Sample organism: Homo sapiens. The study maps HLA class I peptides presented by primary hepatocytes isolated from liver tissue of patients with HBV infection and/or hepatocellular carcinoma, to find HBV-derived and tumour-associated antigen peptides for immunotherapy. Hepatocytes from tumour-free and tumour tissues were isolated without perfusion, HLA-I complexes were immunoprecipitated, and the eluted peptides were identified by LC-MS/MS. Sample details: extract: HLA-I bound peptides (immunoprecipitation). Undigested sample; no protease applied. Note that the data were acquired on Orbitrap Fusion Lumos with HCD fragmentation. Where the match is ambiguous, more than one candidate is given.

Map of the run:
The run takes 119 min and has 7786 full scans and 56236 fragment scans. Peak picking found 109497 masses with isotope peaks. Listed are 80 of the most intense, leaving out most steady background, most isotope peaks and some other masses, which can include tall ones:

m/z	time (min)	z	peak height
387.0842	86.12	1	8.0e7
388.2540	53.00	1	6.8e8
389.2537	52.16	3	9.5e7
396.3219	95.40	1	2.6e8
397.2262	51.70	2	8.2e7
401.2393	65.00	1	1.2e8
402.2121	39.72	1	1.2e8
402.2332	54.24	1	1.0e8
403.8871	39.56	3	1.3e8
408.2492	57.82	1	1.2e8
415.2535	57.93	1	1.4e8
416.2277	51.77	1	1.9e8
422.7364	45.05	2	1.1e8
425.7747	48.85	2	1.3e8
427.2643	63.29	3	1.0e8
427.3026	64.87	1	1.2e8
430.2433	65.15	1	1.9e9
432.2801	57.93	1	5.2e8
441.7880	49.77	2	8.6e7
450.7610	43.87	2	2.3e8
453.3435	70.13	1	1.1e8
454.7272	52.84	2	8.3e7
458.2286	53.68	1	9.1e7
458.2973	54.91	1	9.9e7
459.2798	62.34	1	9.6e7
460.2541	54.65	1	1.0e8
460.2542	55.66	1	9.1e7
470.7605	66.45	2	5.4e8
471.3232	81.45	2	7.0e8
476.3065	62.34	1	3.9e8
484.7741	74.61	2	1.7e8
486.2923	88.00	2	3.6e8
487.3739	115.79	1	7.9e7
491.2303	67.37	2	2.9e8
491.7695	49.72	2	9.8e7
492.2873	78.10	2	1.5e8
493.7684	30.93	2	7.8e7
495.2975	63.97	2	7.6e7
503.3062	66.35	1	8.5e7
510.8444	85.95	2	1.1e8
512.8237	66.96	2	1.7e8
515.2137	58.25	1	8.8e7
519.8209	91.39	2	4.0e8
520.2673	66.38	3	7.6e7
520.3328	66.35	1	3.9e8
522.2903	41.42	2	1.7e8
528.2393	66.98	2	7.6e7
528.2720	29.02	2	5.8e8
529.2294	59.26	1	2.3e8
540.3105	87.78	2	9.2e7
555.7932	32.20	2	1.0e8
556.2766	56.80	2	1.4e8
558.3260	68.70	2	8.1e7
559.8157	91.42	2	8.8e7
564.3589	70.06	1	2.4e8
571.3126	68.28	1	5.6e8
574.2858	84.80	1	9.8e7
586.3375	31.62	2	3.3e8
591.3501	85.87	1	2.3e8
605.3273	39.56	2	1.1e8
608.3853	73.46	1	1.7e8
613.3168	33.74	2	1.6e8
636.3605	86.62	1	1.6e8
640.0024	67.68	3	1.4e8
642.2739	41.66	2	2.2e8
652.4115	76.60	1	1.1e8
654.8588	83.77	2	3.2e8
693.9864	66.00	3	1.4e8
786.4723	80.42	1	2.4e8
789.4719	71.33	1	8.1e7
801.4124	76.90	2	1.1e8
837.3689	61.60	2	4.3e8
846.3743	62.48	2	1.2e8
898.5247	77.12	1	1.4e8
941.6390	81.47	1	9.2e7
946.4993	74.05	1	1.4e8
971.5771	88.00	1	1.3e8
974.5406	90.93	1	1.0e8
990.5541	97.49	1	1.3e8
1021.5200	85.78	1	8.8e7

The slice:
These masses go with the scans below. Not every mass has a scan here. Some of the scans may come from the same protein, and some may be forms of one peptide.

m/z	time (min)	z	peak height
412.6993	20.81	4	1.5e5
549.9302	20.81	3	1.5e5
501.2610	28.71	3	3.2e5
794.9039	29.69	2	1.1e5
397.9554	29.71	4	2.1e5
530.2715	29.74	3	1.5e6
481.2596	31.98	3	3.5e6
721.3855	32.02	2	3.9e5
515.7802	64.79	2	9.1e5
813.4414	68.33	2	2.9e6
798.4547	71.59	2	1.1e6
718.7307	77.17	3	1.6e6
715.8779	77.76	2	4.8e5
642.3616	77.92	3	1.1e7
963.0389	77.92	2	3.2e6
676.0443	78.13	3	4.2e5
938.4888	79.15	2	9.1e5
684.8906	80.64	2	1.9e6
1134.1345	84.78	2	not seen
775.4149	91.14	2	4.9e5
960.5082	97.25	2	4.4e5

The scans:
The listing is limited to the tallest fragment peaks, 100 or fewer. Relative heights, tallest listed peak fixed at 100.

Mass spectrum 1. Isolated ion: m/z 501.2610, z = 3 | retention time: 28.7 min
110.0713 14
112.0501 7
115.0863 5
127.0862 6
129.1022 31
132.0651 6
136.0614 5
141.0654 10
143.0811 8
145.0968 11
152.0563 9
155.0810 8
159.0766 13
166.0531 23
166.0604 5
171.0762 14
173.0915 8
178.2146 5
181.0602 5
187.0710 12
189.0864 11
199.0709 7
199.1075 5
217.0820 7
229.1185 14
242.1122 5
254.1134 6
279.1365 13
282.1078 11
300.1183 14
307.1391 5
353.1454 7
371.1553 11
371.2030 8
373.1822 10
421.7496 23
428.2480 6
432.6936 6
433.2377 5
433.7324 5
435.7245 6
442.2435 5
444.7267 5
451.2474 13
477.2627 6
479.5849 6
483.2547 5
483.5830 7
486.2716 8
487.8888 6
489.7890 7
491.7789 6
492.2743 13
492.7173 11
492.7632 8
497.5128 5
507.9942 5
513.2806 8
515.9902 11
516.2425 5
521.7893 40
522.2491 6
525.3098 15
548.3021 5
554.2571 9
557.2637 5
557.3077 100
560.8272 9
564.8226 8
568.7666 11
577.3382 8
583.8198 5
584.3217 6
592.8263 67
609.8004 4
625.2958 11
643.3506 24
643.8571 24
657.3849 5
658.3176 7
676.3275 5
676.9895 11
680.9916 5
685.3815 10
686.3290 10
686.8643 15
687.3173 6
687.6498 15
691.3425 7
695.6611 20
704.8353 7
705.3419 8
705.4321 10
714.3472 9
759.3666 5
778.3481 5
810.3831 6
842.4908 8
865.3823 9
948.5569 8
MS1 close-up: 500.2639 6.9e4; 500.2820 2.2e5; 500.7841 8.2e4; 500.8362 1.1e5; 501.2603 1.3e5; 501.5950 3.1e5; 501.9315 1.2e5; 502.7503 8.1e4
Labelled peaks: 166.0531 y1+; 279.1365 y2+; 577.3382 y5+; 705.4321 y6+; 842.4908 y7+; 421.7496 y7++; 486.2716 y8++; 521.7893 y9++; 557.3077 y10++; 592.8263 y11++; 643.3506 y12++; 686.8643 y13++; 217.0820 b2+; 477.2627 y8-H2O++; 489.7890 y9-CH4SO++; 513.2806 y9-NH3++; 525.3098 y10-CH4SO++; 548.3021 y10-H2O++; 560.8272 y11-CH4SO++; 583.8198 y11-H2O++; 199.0709 b2-H2O+; 300.1183 b3-H2O+; 371.1553 b4-H2O+; 189.0864 a2+; 115.0863 AA-CO internal; 143.0811 AA internal; 145.0968 TA-CO internal; 155.0810 TA-H2O internal; 173.0915 TA internal; 110.0713 imm H; 584.3217 y11-H2O++ M+1; 643.8571 y12++ M+1
Candidate peptides:
1. ESTAAAEHKGKIIM[Oxidation] [99%]
From: Phosphoenolpyruvate carboxykinase [GTP], mitochondrial (PCK2, Q16822)

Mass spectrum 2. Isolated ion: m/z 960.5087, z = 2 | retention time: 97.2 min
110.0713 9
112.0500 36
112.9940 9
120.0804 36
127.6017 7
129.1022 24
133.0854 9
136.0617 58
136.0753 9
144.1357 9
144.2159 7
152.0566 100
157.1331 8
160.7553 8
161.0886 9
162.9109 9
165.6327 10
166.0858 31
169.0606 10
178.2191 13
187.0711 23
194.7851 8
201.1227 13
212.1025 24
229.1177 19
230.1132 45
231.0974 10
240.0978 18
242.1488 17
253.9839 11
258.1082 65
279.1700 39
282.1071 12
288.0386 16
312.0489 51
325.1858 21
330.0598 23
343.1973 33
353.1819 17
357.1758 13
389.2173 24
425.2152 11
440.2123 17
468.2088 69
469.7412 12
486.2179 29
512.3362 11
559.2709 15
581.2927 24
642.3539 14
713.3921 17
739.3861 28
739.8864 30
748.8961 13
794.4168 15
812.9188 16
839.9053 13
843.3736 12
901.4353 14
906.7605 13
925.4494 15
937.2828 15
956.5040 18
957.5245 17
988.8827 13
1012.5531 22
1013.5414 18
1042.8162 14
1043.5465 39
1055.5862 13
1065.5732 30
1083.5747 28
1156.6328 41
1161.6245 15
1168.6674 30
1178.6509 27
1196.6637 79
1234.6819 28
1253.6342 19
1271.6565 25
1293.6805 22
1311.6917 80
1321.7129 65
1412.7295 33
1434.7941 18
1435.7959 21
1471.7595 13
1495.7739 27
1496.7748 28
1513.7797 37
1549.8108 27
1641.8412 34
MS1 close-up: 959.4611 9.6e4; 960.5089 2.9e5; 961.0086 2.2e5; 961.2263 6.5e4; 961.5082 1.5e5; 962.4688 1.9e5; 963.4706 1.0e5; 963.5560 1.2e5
Labelled peaks: 166.0858 y1+; 279.1700 y2+; 1234.6819 y11+; 1321.7129 y12+; 1434.7941 y13+; 1549.8108 y14+; 187.0711 b2+; 258.1082 b3+; 486.2179 b5+; 1012.5531 b10+; 1083.5747 b11+; 1196.6637 b12+; 1311.6917 b13+; 1412.7295 b14+; 1513.7797 b15+; 1641.8412 b16+; 389.2173 y3-H2O+; 169.0606 b2-H2O+; 240.0978 b3-H2O+; 353.1819 b4-H2O+; 468.2088 b5-H2O+; 581.2927 b6-H2O+; 1065.5732 b11-H2O+; 1178.6509 b12-H2O+; 1293.6805 b13-H2O+; 1495.7739 b15-H2O+; 1496.7748 b15-NH3+; 812.9188 b16-NH3++; 230.1132 a3+; 1055.5862 a11+; 1168.6674 a12+; 201.1227 LS internal; 229.1177 LD internal; 242.1488 QL internal; 325.1858 TQL-H2O internal; 343.1973 TQL internal; 357.1758 GALD internal; 120.0804 imm F; 1435.7959 y13+ M+1
Candidate peptides:
1. EGALDLSGLRAIDTTQLF [99%]
From: Phosphoenolpyruvate carboxykinase [GTP], mitochondrial (PCK2, Q16822)

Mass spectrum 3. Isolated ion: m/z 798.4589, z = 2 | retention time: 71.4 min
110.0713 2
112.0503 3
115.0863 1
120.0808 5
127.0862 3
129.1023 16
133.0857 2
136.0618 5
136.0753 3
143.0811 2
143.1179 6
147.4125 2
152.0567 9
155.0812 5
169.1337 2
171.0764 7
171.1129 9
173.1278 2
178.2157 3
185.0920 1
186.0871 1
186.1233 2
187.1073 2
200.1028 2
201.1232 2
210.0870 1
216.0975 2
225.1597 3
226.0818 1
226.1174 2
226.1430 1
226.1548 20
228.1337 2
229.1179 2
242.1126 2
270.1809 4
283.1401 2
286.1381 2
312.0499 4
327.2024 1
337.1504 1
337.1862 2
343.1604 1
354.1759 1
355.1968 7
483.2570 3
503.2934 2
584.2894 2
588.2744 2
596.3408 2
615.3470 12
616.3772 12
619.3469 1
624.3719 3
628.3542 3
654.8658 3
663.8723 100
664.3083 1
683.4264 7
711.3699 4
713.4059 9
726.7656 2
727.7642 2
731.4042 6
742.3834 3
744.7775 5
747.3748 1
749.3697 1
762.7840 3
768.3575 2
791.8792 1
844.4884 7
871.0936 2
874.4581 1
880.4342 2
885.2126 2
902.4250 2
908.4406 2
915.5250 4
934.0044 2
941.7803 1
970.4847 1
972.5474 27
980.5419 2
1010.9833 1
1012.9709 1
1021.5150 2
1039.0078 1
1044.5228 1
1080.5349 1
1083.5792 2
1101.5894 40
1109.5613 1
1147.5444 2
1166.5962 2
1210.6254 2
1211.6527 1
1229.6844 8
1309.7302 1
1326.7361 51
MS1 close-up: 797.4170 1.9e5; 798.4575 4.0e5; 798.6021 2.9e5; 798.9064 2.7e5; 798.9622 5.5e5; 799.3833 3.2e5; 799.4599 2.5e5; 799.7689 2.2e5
Labelled peaks: 503.2934 y5+; 616.3772 y6+; 731.4042 y7+; 844.4884 y8+; 915.5250 y9+; 972.5474 y10+; 1101.5894 y11+; 1229.6844 y12+; 615.3470 y12++; 1326.7361 y13+; 663.8723 y13++; 713.4059 y14++; 171.1129 b2+; 270.1809 b3+; 624.3719 b6+; 980.5419 b10+; 619.3469 b13++; 1083.5792 y11-H2O+; 654.8658 y13-H2O++; 143.1179 a2+; 173.1278 LS-CO internal; 201.1232 LS internal; 226.1548 PK internal; 229.1179 LD internal; 337.1862 PKE-H2O internal; 355.1968 PKE internal; 483.2570 PKEGA internal; 596.3408 PKEGAL internal
Candidate peptides:
1. GLVPKEGALDLSGLRA [99%]
From: Phosphoenolpyruvate carboxykinase [GTP], mitochondrial (PCK2, Q16822)

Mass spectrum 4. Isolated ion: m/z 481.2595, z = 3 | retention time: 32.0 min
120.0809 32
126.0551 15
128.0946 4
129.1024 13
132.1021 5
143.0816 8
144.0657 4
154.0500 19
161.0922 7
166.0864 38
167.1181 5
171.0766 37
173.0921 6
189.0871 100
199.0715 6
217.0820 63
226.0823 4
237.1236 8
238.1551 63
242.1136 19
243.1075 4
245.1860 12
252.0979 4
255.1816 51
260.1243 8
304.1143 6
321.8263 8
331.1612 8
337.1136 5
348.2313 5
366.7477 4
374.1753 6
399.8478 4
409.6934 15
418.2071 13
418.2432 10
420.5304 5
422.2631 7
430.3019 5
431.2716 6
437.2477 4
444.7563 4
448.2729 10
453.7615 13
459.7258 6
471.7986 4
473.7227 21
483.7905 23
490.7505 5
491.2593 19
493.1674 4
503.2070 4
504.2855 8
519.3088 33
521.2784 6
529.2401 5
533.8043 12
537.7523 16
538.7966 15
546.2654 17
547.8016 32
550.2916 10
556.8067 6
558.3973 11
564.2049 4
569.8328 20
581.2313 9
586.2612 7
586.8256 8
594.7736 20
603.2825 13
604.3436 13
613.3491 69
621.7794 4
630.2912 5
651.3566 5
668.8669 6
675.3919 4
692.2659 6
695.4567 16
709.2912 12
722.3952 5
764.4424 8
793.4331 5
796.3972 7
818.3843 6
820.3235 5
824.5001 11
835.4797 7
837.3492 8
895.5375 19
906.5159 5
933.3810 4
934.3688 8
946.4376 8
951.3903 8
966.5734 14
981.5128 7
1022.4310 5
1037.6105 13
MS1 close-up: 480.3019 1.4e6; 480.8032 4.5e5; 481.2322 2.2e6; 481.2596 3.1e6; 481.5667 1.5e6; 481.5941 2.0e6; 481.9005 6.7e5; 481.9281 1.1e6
Labelled peaks: 132.1021 y1+; 245.1860 y2+; 430.3019 y4+; 558.3973 y5+; 695.4567 y6+; 348.2313 y6++; 824.5001 y7+; 895.5375 y8+; 448.2729 y8++; 966.5734 y9+; 483.7905 y9++; 1037.6105 y10+; 519.3088 y10++; 569.8328 y11++; 613.3491 y12++; 217.0820 b2+; 304.1143 b3+; 604.3436 y12-H2O++; 668.8669 y13-H2O++; 199.0715 b2-H2O+; 189.0871 a2+; 242.1136 STA-H2O internal; 260.1243 STA internal; 331.1612 STAA internal
Candidate peptides:
1. SESTAAAEHKGKII [99%]
From: Phosphoenolpyruvate carboxykinase [GTP], mitochondrial (PCK2, Q16822)

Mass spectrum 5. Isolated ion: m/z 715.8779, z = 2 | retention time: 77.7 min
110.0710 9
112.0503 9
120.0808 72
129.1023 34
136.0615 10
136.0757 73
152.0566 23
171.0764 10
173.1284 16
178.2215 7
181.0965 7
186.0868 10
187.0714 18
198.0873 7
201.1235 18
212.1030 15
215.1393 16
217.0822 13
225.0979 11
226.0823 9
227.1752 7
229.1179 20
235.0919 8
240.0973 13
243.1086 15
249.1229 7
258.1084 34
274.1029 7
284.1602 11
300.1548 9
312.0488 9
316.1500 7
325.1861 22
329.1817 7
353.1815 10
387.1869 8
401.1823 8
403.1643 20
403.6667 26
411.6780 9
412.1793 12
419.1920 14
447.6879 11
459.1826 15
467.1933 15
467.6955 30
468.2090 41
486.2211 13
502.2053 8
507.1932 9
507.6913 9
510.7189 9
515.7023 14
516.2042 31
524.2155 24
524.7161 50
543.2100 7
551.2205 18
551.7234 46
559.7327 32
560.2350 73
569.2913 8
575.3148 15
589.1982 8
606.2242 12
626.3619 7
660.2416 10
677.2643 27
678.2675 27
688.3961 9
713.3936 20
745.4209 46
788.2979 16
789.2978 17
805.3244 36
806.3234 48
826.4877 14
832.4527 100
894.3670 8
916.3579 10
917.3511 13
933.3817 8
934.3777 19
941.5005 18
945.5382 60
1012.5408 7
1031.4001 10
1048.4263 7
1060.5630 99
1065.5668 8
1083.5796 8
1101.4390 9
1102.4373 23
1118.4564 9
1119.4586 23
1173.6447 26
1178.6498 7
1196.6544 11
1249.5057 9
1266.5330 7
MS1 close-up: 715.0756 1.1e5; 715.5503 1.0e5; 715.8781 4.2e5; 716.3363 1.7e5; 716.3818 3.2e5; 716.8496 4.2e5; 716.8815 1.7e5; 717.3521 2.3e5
Relative to scan 2, this peptide measures about 489.26 Da lighter. Shared peaks include scan 2's b2+, b3+, b5+, b10+, b11+ and b12+. Shifted by that mass: scan 2's y11+ to 745.4209 (y7+ here), y12+ to 832.4527 (y8+ here), y13+ to 945.5382 (y9+ here), y14+ to 1060.5630 (y10+ here).
Labelled peaks: 235.0919 y2+; 575.3148 y5+; 688.3961 y6+; 745.4209 y7+; 832.4527 y8+; 945.5382 y9+; 1060.5630 y10+; 1173.6447 y11+; 187.0714 b2+; 258.1084 b3+; 486.2211 b5+; 1012.5408 b10+; 1083.5796 b11+; 1196.6544 b12+; 217.0822 y2-H2O+; 240.0973 b3-H2O+; 353.1815 b4-H2O+; 468.2090 b5-H2O+; 1065.5668 b11-H2O+; 1178.6498 b12-H2O+; 300.1548 ALD internal; 316.1500 DLS internal
Candidate peptides:
1. EGALDLSGLRAIDT [99%]
From: Phosphoenolpyruvate carboxykinase [GTP], mitochondrial (PCK2, Q16822)

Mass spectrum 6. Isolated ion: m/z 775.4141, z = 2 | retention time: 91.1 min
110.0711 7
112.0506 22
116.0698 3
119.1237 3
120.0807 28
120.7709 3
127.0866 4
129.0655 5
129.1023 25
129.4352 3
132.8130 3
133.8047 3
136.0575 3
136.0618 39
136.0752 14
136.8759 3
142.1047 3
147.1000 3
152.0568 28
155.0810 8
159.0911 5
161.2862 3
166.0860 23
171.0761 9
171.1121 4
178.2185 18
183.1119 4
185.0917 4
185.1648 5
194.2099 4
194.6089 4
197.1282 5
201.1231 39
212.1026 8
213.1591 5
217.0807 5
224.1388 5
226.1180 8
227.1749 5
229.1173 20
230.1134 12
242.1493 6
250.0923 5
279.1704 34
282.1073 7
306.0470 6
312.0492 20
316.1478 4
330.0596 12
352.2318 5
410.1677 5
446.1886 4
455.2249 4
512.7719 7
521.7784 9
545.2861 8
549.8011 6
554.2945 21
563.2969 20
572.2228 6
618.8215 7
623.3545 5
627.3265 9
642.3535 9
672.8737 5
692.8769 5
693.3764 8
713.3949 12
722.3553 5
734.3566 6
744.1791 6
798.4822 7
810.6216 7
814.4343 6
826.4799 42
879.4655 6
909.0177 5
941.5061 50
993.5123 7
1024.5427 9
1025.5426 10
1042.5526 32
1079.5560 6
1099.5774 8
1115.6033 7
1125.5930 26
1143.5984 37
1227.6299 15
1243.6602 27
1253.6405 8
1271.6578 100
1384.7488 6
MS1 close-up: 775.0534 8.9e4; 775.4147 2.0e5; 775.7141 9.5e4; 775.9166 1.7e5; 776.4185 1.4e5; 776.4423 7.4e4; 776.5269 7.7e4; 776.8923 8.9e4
Compared with scan 2, the neutral mass is about 370.19 Da lighter. The peaks in common include that scan's y1+ and y2+. Moved by the same mass: scan 2's b10+ to 642.3535 (b6+ here), b11+ to 713.3949 (b7+ here), b12+ to 826.4799 (b8+ here), b13+ to 941.5061 (b9+ here), b14+ to 1042.5526 (b10+ here).
Labelled peaks: 166.0860 y1+; 279.1704 y2+; 229.1173 b2+; 316.1478 b3+; 642.3535 b6+; 713.3949 b7+; 826.4799 b8+; 941.5061 b9+; 1042.5526 b10+; 521.7784 b10++; 1143.5984 b11+; 1271.6578 b12+; 1384.7488 b13+; 692.8769 b13++; 1024.5427 b10-H2O+; 512.7719 b10-H2O++; 1125.5930 b11-H2O+; 563.2969 b11-H2O++; 1253.6405 b12-H2O+; 627.3265 b12-H2O++; 201.1231 a2+; 798.4822 a8+; 1115.6033 a11+; 1243.6602 a12+; 171.1121 GL internal; 212.1026 TQ-H2O internal; 217.0807 DT internal; 230.1134 TQ internal; 242.1493 QL internal; 446.1886 DTTQ internal; 120.0807 imm F; 693.3764 b13++ M+1; 1025.5426 b10-H2O+ M+1
Candidate peptides:
1. DLSGLRAIDTTQLF [99%]
From: Phosphoenolpyruvate carboxykinase [GTP], mitochondrial (PCK2, Q16822)

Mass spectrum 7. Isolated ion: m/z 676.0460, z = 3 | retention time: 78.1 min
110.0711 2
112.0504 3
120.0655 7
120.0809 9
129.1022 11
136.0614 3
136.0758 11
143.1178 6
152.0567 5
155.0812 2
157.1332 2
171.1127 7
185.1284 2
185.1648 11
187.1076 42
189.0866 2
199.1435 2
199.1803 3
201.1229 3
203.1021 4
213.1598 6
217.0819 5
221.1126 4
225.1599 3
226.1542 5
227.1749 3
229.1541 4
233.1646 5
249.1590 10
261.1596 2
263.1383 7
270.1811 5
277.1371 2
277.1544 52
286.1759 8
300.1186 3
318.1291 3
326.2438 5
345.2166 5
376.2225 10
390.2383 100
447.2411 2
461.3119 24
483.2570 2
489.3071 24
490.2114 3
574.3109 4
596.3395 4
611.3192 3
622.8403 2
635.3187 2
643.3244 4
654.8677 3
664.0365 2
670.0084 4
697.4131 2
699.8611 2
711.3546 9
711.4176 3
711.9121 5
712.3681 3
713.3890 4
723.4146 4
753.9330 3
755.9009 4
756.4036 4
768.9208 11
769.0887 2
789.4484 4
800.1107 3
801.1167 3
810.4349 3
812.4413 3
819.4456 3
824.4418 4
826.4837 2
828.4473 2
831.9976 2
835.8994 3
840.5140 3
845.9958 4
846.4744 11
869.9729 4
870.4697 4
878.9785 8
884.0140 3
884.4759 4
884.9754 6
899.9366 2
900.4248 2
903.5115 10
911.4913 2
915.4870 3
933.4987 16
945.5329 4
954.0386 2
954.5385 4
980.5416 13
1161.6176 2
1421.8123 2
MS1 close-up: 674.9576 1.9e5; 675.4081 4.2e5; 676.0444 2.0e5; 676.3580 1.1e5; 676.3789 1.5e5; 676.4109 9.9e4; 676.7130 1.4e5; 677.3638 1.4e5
Compared with scan 3, this peptide measures about 430.21 Da heavier. Shared peaks include scan 3's b2+, b3+ and b10+. Moved by the same mass, divided by the ion's charge: scan 3's y5+ to 933.4987 (y9+ here), y7+ to 1161.6176 (y11+ here), y13++ to 878.9785 (y17++ here).
Labelled peaks: 120.0655 y1+; 221.1126 y2+; 789.4484 y7+; 846.4744 y8+; 933.4987 y9+; 1161.6176 y11+; 878.9785 y17++; 171.1127 b2+; 270.1811 b3+; 980.5416 b10+; 753.9330 b15++; 845.9958 b17++; 903.5115 b18++; 954.0386 b19++; 203.1021 y2-H2O+; 318.1291 y3-H2O+; 828.4473 y8-H2O+; 915.4870 y9-H2O+; 869.9729 y17-H2O++; 870.4697 y17-NH3++; 945.5329 b19-NH3++; 143.1178 a2+; 954.5385 b19++ M+1
Candidate peptides:
1. GLVPKEGALDLSGLRAIDTT [99%]
From: Phosphoenolpyruvate carboxykinase [GTP], mitochondrial (PCK2, Q16822)

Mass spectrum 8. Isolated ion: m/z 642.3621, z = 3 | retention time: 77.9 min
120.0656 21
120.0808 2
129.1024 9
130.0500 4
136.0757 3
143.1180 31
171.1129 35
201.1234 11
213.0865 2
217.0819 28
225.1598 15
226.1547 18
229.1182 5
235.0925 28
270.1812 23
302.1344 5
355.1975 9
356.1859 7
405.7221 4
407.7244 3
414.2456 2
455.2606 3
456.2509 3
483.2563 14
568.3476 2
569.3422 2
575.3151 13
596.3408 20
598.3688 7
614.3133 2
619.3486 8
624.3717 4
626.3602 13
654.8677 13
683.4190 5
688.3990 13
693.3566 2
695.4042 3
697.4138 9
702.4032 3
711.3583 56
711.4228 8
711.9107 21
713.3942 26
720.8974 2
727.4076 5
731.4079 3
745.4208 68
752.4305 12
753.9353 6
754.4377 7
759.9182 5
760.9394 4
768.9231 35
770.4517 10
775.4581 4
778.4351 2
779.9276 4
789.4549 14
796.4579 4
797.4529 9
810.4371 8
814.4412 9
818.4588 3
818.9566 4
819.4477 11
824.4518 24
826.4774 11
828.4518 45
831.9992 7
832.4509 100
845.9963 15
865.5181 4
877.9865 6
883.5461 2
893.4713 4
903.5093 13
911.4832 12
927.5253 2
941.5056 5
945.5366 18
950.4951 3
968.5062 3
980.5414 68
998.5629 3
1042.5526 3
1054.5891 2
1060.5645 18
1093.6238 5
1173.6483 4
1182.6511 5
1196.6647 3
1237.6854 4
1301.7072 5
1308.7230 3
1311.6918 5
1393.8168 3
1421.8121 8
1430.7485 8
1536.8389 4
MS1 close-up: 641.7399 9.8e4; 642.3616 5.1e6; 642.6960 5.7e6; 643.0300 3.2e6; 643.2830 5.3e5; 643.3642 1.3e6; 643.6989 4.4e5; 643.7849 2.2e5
Compared with scan 7, the neutral mass is about 101.05 Da lighter. The peaks in common include that scan's b2+, b3+, b10+, b15++, b17++, b18++ and y1+. Moved by the same mass, divided by the ion's charge: scan 7's y7+ to 688.3990 (y6+ here), y8+ to 745.4208 (y7+ here), y9+ to 832.4509 (y8+ here), y11+ to 1060.5645 (y10+ here), y17++ to 828.4518 (y16++ here).
Labelled peaks: 120.0656 y1+; 235.0925 y2+; 575.3151 y5+; 688.3990 y6+; 745.4208 y7+; 832.4509 y8+; 945.5366 y9+; 1060.5645 y10+; 1173.6483 y11+; 1301.7072 y13+; 1430.7485 y14+; 779.9276 y15++; 828.4518 y16++; 877.9865 y17++; 171.1129 b2+; 270.1812 b3+; 624.3717 b6+; 752.4305 b8+; 865.5181 b9+; 980.5414 b10+; 1093.6238 b11+; 1237.6854 b13+; 619.3486 b13++; 753.9353 b15++; 789.4549 b16++; 845.9963 b17++; 903.5093 b18++; 217.0819 y2-H2O+; 727.4076 y7-H2O+; 814.4412 y8-H2O+; 407.7244 y8-H2O++; 927.5253 y9-H2O+; 1042.5526 y10-H2O+; 819.4477 y16-H2O++; 143.1180 a2+; 201.1234 LS internal; 226.1547 PK internal; 229.1182 LD internal; 355.1975 PKE internal; 414.2456 SGLR internal; 483.2563 PKEGA internal; 596.3408 PKEGAL internal; 754.4377 b15++ M+1
Candidate peptides:
1. GLVPKEGALDLSGLRAIDT [99%]
From: Phosphoenolpyruvate carboxykinase [GTP], mitochondrial (PCK2, Q16822)

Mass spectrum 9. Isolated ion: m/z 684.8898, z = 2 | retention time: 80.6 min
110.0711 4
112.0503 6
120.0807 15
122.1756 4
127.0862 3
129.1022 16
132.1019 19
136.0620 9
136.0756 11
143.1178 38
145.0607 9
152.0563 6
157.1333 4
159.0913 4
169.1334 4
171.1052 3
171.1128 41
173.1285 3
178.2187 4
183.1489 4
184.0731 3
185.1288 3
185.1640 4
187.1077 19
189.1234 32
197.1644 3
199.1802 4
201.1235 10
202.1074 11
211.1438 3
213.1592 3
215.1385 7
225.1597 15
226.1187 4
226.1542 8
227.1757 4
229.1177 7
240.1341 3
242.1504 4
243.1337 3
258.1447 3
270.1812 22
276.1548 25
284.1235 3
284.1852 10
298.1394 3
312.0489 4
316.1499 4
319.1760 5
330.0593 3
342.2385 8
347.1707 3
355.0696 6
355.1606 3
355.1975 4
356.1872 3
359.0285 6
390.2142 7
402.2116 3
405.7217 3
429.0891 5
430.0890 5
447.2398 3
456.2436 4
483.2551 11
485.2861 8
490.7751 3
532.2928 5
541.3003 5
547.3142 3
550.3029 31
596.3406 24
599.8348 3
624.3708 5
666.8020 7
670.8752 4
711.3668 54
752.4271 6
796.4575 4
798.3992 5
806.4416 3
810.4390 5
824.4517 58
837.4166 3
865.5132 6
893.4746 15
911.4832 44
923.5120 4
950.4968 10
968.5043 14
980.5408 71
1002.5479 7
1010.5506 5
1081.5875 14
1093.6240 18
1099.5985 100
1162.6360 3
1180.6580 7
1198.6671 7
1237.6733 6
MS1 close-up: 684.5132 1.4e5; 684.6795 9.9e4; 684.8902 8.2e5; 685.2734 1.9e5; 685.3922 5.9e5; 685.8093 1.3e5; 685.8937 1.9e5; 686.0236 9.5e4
Compared with scan 3, this peptide measures about 227.14 Da lighter. Shared peaks include that scan's b2+, b3+, b6+ and b10+. Moved by the same mass, divided by the ion's charge: that scan's y5+ to 276.1548 (y3+ here), y12+ to 1002.5479 (y10+ here), y13+ to 1099.5985 (y11+ here), y13++ to 550.3029 (y11++ here), y14++ to 599.8348 (y12++ here).
Labelled peaks: 132.1019 y1+; 189.1234 y2+; 276.1548 y3+; 1002.5479 y10+; 1099.5985 y11+; 550.3029 y11++; 1198.6671 y12+; 599.8348 y12++; 171.1128 b2+; 270.1812 b3+; 624.3708 b6+; 752.4271 b8+; 865.5132 b9+; 980.5408 b10+; 490.7751 b10++; 1093.6240 b11+; 547.3142 b11++; 1180.6580 b12+; 1237.6733 b13+; 258.1447 y3-H2O+; 1081.5875 y11-H2O+; 541.3003 y11-H2O++; 1162.6360 b12-H2O+; 143.1178 a2+; 145.0607 SG internal; 157.1333 AL-CO internal; 173.1285 LS-CO internal; 185.1288 AL internal; 185.1640 LV-CO internal; 201.1235 LS internal; 213.1592 LV internal; 226.1542 PK internal; 229.1177 LD internal; 242.1504 GAL internal; 298.1394 DLS-H2O internal; 316.1499 DLS internal; 355.1975 PKE internal; 483.2551 PKEGA internal; 596.3406 PKEGAL internal
Candidate peptides:
1. GLVPKEGALDLSGL [99%]
From: Phosphoenolpyruvate carboxykinase [GTP], mitochondrial (PCK2, Q16822)

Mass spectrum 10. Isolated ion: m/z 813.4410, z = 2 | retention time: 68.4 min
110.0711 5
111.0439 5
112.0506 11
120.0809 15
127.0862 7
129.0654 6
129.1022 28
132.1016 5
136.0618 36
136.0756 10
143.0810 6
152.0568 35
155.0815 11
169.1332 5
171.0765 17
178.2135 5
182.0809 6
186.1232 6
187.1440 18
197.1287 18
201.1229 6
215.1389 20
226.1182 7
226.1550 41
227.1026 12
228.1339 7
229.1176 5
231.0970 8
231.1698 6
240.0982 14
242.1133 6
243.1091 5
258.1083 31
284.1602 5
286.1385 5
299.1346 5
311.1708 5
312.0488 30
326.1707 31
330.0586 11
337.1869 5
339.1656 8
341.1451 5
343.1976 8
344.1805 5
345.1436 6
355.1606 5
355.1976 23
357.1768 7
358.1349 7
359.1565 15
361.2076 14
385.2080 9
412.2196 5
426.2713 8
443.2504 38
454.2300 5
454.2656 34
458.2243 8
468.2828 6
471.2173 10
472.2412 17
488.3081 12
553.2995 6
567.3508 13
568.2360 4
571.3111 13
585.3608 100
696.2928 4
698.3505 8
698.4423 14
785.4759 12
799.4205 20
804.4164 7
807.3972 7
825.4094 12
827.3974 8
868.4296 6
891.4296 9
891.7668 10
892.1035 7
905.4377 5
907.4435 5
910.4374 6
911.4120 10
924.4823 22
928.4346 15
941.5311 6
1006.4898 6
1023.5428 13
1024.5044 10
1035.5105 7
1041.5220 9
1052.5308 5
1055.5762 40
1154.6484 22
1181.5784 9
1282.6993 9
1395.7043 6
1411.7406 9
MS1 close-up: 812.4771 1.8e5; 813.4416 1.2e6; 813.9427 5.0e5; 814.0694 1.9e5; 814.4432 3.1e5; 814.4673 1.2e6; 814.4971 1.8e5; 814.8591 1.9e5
Labelled peaks: 132.1016 y1+; 231.1698 y2+; 488.3081 y4+; 585.3608 y5+; 698.4423 y6+; 941.5311 y8+; 1055.5762 y9+; 1154.6484 y10+; 1282.6993 y11+; 1411.7406 y12+; 215.1389 b2+; 344.1805 b3+; 472.2412 b4+; 571.3111 b5+; 928.4346 b8+; 1041.5220 b9+; 1395.7043 b12+; 698.3505 b12++; 567.3508 y5-H2O+; 197.1287 b2-H2O+; 326.1707 b3-H2O+; 454.2300 b4-H2O+; 553.2995 b5-H2O+; 910.4374 b8-H2O+; 911.4120 b8-NH3+; 1024.5044 b9-NH3+; 187.1440 a2+; 337.1869 PKE-H2O internal; 339.1656 EQV-H2O internal; 341.1451 TEQ-H2O internal; 355.1976 PKE internal; 357.1768 EQV internal; 358.1349 NQD internal; 359.1565 TEQ internal; 454.2656 DLPK internal; 458.2243 TEQV internal; 468.2828 LPKE internal; 471.2173 EQVN internal
Candidate peptides:
1. LTEQVNQDLPKEVL [99%]
From: Phosphoenolpyruvate carboxykinase [GTP], mitochondrial (PCK2, Q16822)

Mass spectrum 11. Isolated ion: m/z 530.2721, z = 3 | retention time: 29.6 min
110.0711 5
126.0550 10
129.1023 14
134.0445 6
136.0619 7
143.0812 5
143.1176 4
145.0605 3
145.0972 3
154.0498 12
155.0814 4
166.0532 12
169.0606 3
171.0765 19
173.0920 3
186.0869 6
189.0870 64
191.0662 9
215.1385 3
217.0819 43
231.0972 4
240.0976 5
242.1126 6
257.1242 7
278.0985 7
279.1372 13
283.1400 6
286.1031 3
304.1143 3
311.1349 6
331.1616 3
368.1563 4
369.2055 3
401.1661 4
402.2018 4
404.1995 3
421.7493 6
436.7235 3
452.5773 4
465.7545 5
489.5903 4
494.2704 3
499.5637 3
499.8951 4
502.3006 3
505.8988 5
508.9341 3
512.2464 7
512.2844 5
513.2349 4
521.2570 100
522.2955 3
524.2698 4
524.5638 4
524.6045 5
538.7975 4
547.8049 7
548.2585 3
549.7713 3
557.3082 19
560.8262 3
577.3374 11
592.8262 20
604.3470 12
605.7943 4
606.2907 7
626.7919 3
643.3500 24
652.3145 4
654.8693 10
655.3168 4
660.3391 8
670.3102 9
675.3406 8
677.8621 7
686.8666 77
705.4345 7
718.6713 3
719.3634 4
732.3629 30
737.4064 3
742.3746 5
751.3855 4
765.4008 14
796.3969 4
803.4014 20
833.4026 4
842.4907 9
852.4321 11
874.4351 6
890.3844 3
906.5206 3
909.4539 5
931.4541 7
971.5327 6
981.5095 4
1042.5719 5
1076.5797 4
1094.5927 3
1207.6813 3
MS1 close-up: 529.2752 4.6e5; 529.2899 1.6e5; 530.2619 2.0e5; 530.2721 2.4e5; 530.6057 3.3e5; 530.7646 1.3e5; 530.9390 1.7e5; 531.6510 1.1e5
Relative to scan 1, this peptide measures about 87.03 Da heavier. Recurring here: scan 1's y5+, y6+, y7+, y7++, y10++, y11++, y12++ and y13++. Shifted by that mass: scan 1's b2+ to 304.1143 (b3+ here).
Labelled peaks: 166.0532 y1+; 279.1372 y2+; 577.3374 y5+; 705.4345 y6+; 842.4907 y7+; 421.7493 y7++; 971.5327 y8+; 1042.5719 y9+; 557.3082 y10++; 592.8262 y11++; 643.3500 y12++; 686.8666 y13++; 751.3855 y14++; 217.0819 b2+; 304.1143 b3+; 215.1385 y2-CH4SO+; 560.8262 y11-CH4SO++; 654.8693 y13-CH4SO++; 677.8621 y13-H2O++; 742.3746 y14-H2O++; 286.1031 b3-H2O+; 189.0870 a2+; 524.2698 prec-H2O+++; 331.1616 STAA internal; 110.0711 imm H; 524.6045 prec-H2O+++ M+1
Candidate peptides:
1. SESTAAAEHKGKIIM[Oxidation] [99%]
From: Phosphoenolpyruvate carboxykinase [GTP], mitochondrial (PCK2, Q16822)

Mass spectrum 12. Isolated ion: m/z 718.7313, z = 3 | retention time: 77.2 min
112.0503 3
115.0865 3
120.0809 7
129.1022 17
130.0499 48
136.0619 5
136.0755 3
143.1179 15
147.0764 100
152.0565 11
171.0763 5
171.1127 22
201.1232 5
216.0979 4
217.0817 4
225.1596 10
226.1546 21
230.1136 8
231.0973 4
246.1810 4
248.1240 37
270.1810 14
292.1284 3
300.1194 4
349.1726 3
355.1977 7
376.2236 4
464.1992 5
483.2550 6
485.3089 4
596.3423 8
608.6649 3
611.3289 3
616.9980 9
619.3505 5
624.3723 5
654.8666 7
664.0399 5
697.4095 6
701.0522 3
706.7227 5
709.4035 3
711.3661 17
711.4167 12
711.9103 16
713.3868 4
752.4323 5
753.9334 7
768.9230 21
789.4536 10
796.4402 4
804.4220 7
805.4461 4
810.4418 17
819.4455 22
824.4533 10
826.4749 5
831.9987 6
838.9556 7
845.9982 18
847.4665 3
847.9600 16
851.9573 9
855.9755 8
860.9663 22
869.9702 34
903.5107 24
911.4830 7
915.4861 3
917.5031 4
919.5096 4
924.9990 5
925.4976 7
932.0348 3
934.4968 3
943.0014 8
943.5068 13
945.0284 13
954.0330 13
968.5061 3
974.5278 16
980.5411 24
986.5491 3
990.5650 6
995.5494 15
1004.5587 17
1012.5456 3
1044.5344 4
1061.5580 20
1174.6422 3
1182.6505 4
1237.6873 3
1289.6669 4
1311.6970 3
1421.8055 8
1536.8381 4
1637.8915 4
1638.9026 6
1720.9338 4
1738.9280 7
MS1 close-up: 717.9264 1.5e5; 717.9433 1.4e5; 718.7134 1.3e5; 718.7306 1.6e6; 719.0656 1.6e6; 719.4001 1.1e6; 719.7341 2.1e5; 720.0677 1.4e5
Compared with scan 7, the neutral mass is about 128.06 Da heavier. The peaks in common include that scan's b2+, b3+, b10+, b15++, b17++, b18++ and b19++. Shifted by that mass: scan 7's y1+ to 248.1240 (y2+ here), y2+ to 349.1726 (y3+ here), y7+ to 917.5031 (y8+ here), y8+ to 974.5278 (y9+ here), y9+ to 1061.5580 (y10+ here).
Labelled peaks: 147.0764 y1+; 248.1240 y2+; 349.1726 y3+; 464.1992 y4+; 804.4220 y7+; 917.5031 y8+; 974.5278 y9+; 1061.5580 y10+; 1174.6422 y11+; 1289.6669 y12+; 943.0014 y18++; 171.1127 b2+; 270.1810 b3+; 624.3723 b6+; 752.4323 b8+; 980.5411 b10+; 1237.6873 b13+; 753.9334 b15++; 789.4536 b16++; 845.9982 b17++; 903.5107 b18++; 954.0330 b19++; 1004.5587 b20++; 130.0499 y1-NH3+; 230.1136 y2-H2O+; 231.0973 y2-NH3+; 1044.5344 y10-NH3+; 934.4968 y18-NH3++; 945.0284 b19-H2O++; 995.5494 b20-H2O++; 143.1179 a2+; 201.1232 LS internal; 217.0817 DT internal; 226.1546 PK internal; 355.1977 PKE internal; 483.2550 PKEGA internal; 596.3423 PKEGAL internal; 943.5068 y18++ M+1
Candidate peptides:
1. GLVPKEGALDLSGLRAIDTTQ [99%]
From: Phosphoenolpyruvate carboxykinase [GTP], mitochondrial (PCK2, Q16822)

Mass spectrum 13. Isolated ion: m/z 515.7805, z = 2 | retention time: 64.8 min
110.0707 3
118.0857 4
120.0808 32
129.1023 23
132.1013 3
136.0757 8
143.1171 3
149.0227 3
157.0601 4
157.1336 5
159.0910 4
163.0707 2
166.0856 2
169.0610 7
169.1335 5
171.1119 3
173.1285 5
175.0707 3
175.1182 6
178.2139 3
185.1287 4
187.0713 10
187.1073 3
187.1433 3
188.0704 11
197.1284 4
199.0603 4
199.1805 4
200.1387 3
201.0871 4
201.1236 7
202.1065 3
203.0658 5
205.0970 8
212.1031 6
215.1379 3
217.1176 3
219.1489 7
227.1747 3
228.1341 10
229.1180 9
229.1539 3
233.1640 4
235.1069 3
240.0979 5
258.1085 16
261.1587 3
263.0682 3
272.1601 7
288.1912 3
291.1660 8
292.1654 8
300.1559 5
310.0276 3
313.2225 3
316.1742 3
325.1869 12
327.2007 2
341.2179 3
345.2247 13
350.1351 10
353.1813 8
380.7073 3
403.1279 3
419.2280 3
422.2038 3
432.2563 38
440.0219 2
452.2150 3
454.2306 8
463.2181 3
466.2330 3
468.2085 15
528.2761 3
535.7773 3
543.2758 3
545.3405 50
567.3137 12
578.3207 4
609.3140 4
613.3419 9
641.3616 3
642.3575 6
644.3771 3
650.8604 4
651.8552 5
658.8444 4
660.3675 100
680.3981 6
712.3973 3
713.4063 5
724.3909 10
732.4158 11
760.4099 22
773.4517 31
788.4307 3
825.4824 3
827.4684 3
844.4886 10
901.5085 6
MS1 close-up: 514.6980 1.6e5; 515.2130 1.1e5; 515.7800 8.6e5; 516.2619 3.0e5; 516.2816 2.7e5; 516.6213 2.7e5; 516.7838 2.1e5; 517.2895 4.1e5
Against scan 5, the neutral mass is about 400.19 Da lighter. The peaks in common include scan 5's b2+ and b3+. Shifted by that mass: scan 5's y5+ to 175.1182 (y1+ here), y7+ to 345.2247 (y3+ here), y8+ to 432.2563 (y4+ here), y9+ to 545.3405 (y5+ here), y10+ to 660.3675 (y6+ here).
Labelled peaks: 175.1182 y1+; 345.2247 y3+; 432.2563 y4+; 545.3405 y5+; 660.3675 y6+; 773.4517 y7+; 844.4886 y8+; 901.5085 y9+; 187.0713 b2+; 258.1085 b3+; 642.3575 y6-H2O+; 827.4684 y8-NH3+; 169.0610 b2-H2O+; 240.0979 b3-H2O+; 353.1813 b4-H2O+; 468.2085 b5-H2O+; 143.1171 GL-CO internal; 157.1336 AL-CO internal; 171.1119 GL internal; 173.1285 LS-CO internal; 185.1287 AL internal; 201.1236 LS internal; 229.1180 LD internal; 300.1559 ALD internal
Candidate peptides:
1. EGALDLSGLR [99%]
From: Phosphoenolpyruvate carboxykinase [GTP], mitochondrial (PCK2, Q16822)

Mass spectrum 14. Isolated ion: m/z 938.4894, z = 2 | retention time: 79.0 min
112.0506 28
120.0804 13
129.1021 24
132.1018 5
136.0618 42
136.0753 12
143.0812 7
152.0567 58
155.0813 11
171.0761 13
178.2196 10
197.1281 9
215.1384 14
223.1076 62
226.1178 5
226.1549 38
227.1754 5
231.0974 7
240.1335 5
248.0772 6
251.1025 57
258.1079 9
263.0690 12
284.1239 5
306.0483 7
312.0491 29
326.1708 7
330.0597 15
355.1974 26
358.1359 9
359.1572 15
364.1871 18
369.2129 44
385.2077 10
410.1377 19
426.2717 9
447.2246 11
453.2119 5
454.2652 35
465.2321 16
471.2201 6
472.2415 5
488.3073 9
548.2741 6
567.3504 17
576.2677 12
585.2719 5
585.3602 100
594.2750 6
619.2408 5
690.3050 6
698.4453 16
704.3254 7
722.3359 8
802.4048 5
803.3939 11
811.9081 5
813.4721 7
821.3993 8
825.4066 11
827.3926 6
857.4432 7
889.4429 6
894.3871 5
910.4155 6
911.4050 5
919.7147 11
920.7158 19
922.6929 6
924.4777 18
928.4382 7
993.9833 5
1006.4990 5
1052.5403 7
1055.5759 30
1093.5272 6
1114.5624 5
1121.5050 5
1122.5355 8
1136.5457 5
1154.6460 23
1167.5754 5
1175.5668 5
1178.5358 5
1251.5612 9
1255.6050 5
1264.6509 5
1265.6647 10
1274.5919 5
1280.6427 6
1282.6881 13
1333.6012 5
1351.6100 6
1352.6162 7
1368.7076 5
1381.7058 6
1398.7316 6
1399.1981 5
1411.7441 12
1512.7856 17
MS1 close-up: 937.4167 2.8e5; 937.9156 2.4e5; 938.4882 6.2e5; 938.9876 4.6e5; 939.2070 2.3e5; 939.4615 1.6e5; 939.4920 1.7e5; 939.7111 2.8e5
Compared with scan 10, the neutral mass is about 250.10 Da heavier. The peaks in common include that scan's y1+, y4+, y5+, y6+, y9+, y10+, y11+ and y12+. Moved by the same mass: that scan's b2+ to 465.2321 (b4+ here), b3+ to 594.2750 (b5+ here), b4+ to 722.3359 (b6+ here), b5+ to 821.3993 (b7+ here), b8+ to 1178.5358 (b10+ here).
Labelled peaks: 132.1018 y1+; 488.3073 y4+; 585.3602 y5+; 698.4453 y6+; 813.4721 y7+; 1055.5759 y9+; 1154.6460 y10+; 1282.6881 y11+; 1411.7441 y12+; 1512.7856 y13+; 251.1025 b2+; 364.1871 b3+; 465.2321 b4+; 594.2750 b5+; 722.3359 b6+; 821.3993 b7+; 1178.5358 b10+; 567.3504 y5-H2O+; 1265.6647 y11-NH3+; 447.2246 b4-H2O+; 576.2677 b5-H2O+; 704.3254 b6-H2O+; 803.3939 b7-H2O+; 1274.5919 b11-NH3+; 223.1076 a2+; 326.1708 DLP internal; 355.1974 PKE internal; 358.1359 NQD internal; 359.1572 TEQ internal; 454.2652 DLPK internal; 471.2201 EQVN internal; 472.2415 LTEQ internal; 136.0753 imm Y
Candidate peptides:
1. SYLTEQVNQDLPKEVL [99%]
From: Phosphoenolpyruvate carboxykinase [GTP], mitochondrial (PCK2, Q16822)

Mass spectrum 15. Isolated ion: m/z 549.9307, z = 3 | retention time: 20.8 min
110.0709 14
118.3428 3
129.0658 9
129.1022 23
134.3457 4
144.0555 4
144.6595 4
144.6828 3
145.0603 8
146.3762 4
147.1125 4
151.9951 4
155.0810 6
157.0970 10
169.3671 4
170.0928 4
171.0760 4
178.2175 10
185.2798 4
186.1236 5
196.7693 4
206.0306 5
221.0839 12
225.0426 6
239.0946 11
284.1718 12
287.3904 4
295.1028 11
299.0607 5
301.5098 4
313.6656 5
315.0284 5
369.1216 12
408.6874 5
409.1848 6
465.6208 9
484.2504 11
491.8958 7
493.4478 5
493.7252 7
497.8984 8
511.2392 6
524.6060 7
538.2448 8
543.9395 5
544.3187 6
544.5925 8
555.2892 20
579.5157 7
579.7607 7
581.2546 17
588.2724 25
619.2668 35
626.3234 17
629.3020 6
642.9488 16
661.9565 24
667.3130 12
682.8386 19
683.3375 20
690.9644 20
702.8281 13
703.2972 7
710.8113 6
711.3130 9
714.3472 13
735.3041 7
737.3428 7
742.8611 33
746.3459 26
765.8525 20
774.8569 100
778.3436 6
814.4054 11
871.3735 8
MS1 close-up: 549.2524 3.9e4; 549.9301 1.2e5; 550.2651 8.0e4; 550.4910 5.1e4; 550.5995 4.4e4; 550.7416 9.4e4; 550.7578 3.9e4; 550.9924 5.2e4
Labelled peaks: 147.1125 y1+; 284.1718 y2+; 484.2504 y4+; 555.2892 y5+; 626.3234 y6+; 313.6656 y6++; 814.4054 y8+; 667.3130 y12++; 702.8281 y13++; 746.3459 y14++; 497.8984 y14+++; 774.8569 y15++; 157.0970 b2+; 714.3472 y14-CH4SO++; 737.3428 y14-H2O++; 742.8611 y15-CH4SO++; 765.8525 y15-H2O++; 408.6874 b8-H2O++; 538.2448 b11-H2O++; 129.1022 a2+; 409.1848 AAEH internal; 110.0709 imm H
Candidate peptides:
1. VGSAM[Oxidation]RSESTAAAEHK [99%]
From: Phosphoenolpyruvate carboxykinase [GTP], mitochondrial (PCK2, Q16822)

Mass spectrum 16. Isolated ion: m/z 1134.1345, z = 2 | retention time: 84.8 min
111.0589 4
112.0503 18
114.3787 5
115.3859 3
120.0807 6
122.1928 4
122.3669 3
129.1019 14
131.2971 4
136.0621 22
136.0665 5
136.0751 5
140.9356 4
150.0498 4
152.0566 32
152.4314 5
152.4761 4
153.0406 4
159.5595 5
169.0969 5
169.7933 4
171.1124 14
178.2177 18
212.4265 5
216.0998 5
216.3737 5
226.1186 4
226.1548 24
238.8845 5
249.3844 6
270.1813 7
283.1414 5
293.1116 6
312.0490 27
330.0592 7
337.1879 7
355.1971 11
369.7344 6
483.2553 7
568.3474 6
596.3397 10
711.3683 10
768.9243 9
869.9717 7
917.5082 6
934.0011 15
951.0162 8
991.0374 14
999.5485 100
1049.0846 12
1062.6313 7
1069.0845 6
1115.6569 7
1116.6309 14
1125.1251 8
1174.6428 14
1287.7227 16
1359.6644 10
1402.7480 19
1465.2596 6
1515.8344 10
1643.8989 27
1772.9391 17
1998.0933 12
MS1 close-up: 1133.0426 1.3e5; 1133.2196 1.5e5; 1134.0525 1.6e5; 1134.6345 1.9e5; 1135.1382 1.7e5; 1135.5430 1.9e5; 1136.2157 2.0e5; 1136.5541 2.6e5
Against scan 12, the neutral mass is about 113.08 Da heavier. Shared peaks include that scan's b2+ and b3+. Moved by the same mass, divided by the ion's charge: scan 12's y7+ to 917.5082 (y8+ here), y10+ to 1174.6428 (y11+ here), y11+ to 1287.7227 (y12+ here), y12+ to 1402.7480 (y13+ here), y18++ to 999.5485 (y19++ here).
Labelled peaks: 917.5082 y8+; 1174.6428 y11+; 1287.7227 y12+; 1402.7480 y13+; 1515.8344 y14+; 1643.8989 y16+; 1772.9391 y17+; 951.0162 y18++; 1998.0933 y19+; 999.5485 y19++; 1049.0846 y20++; 171.1124 b2+; 270.1813 b3+; 991.0374 y19-NH3++; 1125.1251 prec-H2O++; 226.1548 PK internal; 337.1879 PKE-H2O internal; 355.1971 PKE internal; 483.2553 PKEGA internal; 596.3397 PKEGAL internal
Candidate peptides:
1. GLVPKEGALDLSGLRAIDTTQL [90%]
From: Phosphoenolpyruvate carboxykinase [GTP], mitochondrial (PCK2, Q16822)

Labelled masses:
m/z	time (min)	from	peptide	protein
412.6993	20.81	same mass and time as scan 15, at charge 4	VGSAM[Oxidation]RSESTAAAEHK	PCK2
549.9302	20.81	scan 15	VGSAM[Oxidation]RSESTAAAEHK	PCK2
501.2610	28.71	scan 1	ESTAAAEHKGKIIM[Oxidation]	PCK2
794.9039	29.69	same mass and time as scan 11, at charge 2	SESTAAAEHKGKIIM[Oxidation]	PCK2
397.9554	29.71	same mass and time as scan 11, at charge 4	SESTAAAEHKGKIIM[Oxidation]	PCK2
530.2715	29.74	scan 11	SESTAAAEHKGKIIM[Oxidation]	PCK2
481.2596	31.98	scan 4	SESTAAAEHKGKII	PCK2
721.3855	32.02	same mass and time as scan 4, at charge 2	SESTAAAEHKGKII	PCK2
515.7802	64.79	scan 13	EGALDLSGLR	PCK2
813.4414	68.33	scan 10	LTEQVNQDLPKEVL	PCK2
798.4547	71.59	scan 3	GLVPKEGALDLSGLRA	PCK2
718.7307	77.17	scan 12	GLVPKEGALDLSGLRAIDTTQ	PCK2
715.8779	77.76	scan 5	EGALDLSGLRAIDT	PCK2
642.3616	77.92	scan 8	GLVPKEGALDLSGLRAIDT	PCK2
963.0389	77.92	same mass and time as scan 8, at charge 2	GLVPKEGALDLSGLRAIDT	PCK2
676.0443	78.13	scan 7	GLVPKEGALDLSGLRAIDTT	PCK2
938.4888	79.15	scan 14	SYLTEQVNQDLPKEVL	PCK2
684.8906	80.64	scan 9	GLVPKEGALDLSGL	PCK2
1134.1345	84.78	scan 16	GLVPKEGALDLSGLRAIDTTQL	PCK2
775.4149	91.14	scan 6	DLSGLRAIDTTQLF	PCK2
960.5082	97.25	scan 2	EGALDLSGLRAIDTTQLF	PCK2

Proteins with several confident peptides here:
- Scans 1, 2, 3, 4, 5, 6, 7, 8, 9, 10, 11, 12, 13, 14, 15 and 16: 16 peptides of Phosphoenolpyruvate carboxykinase [GTP], mitochondrial (PCK2, Q16822). These scans cover residues 474-494, 574-596 and 612-627 of its 640 residues.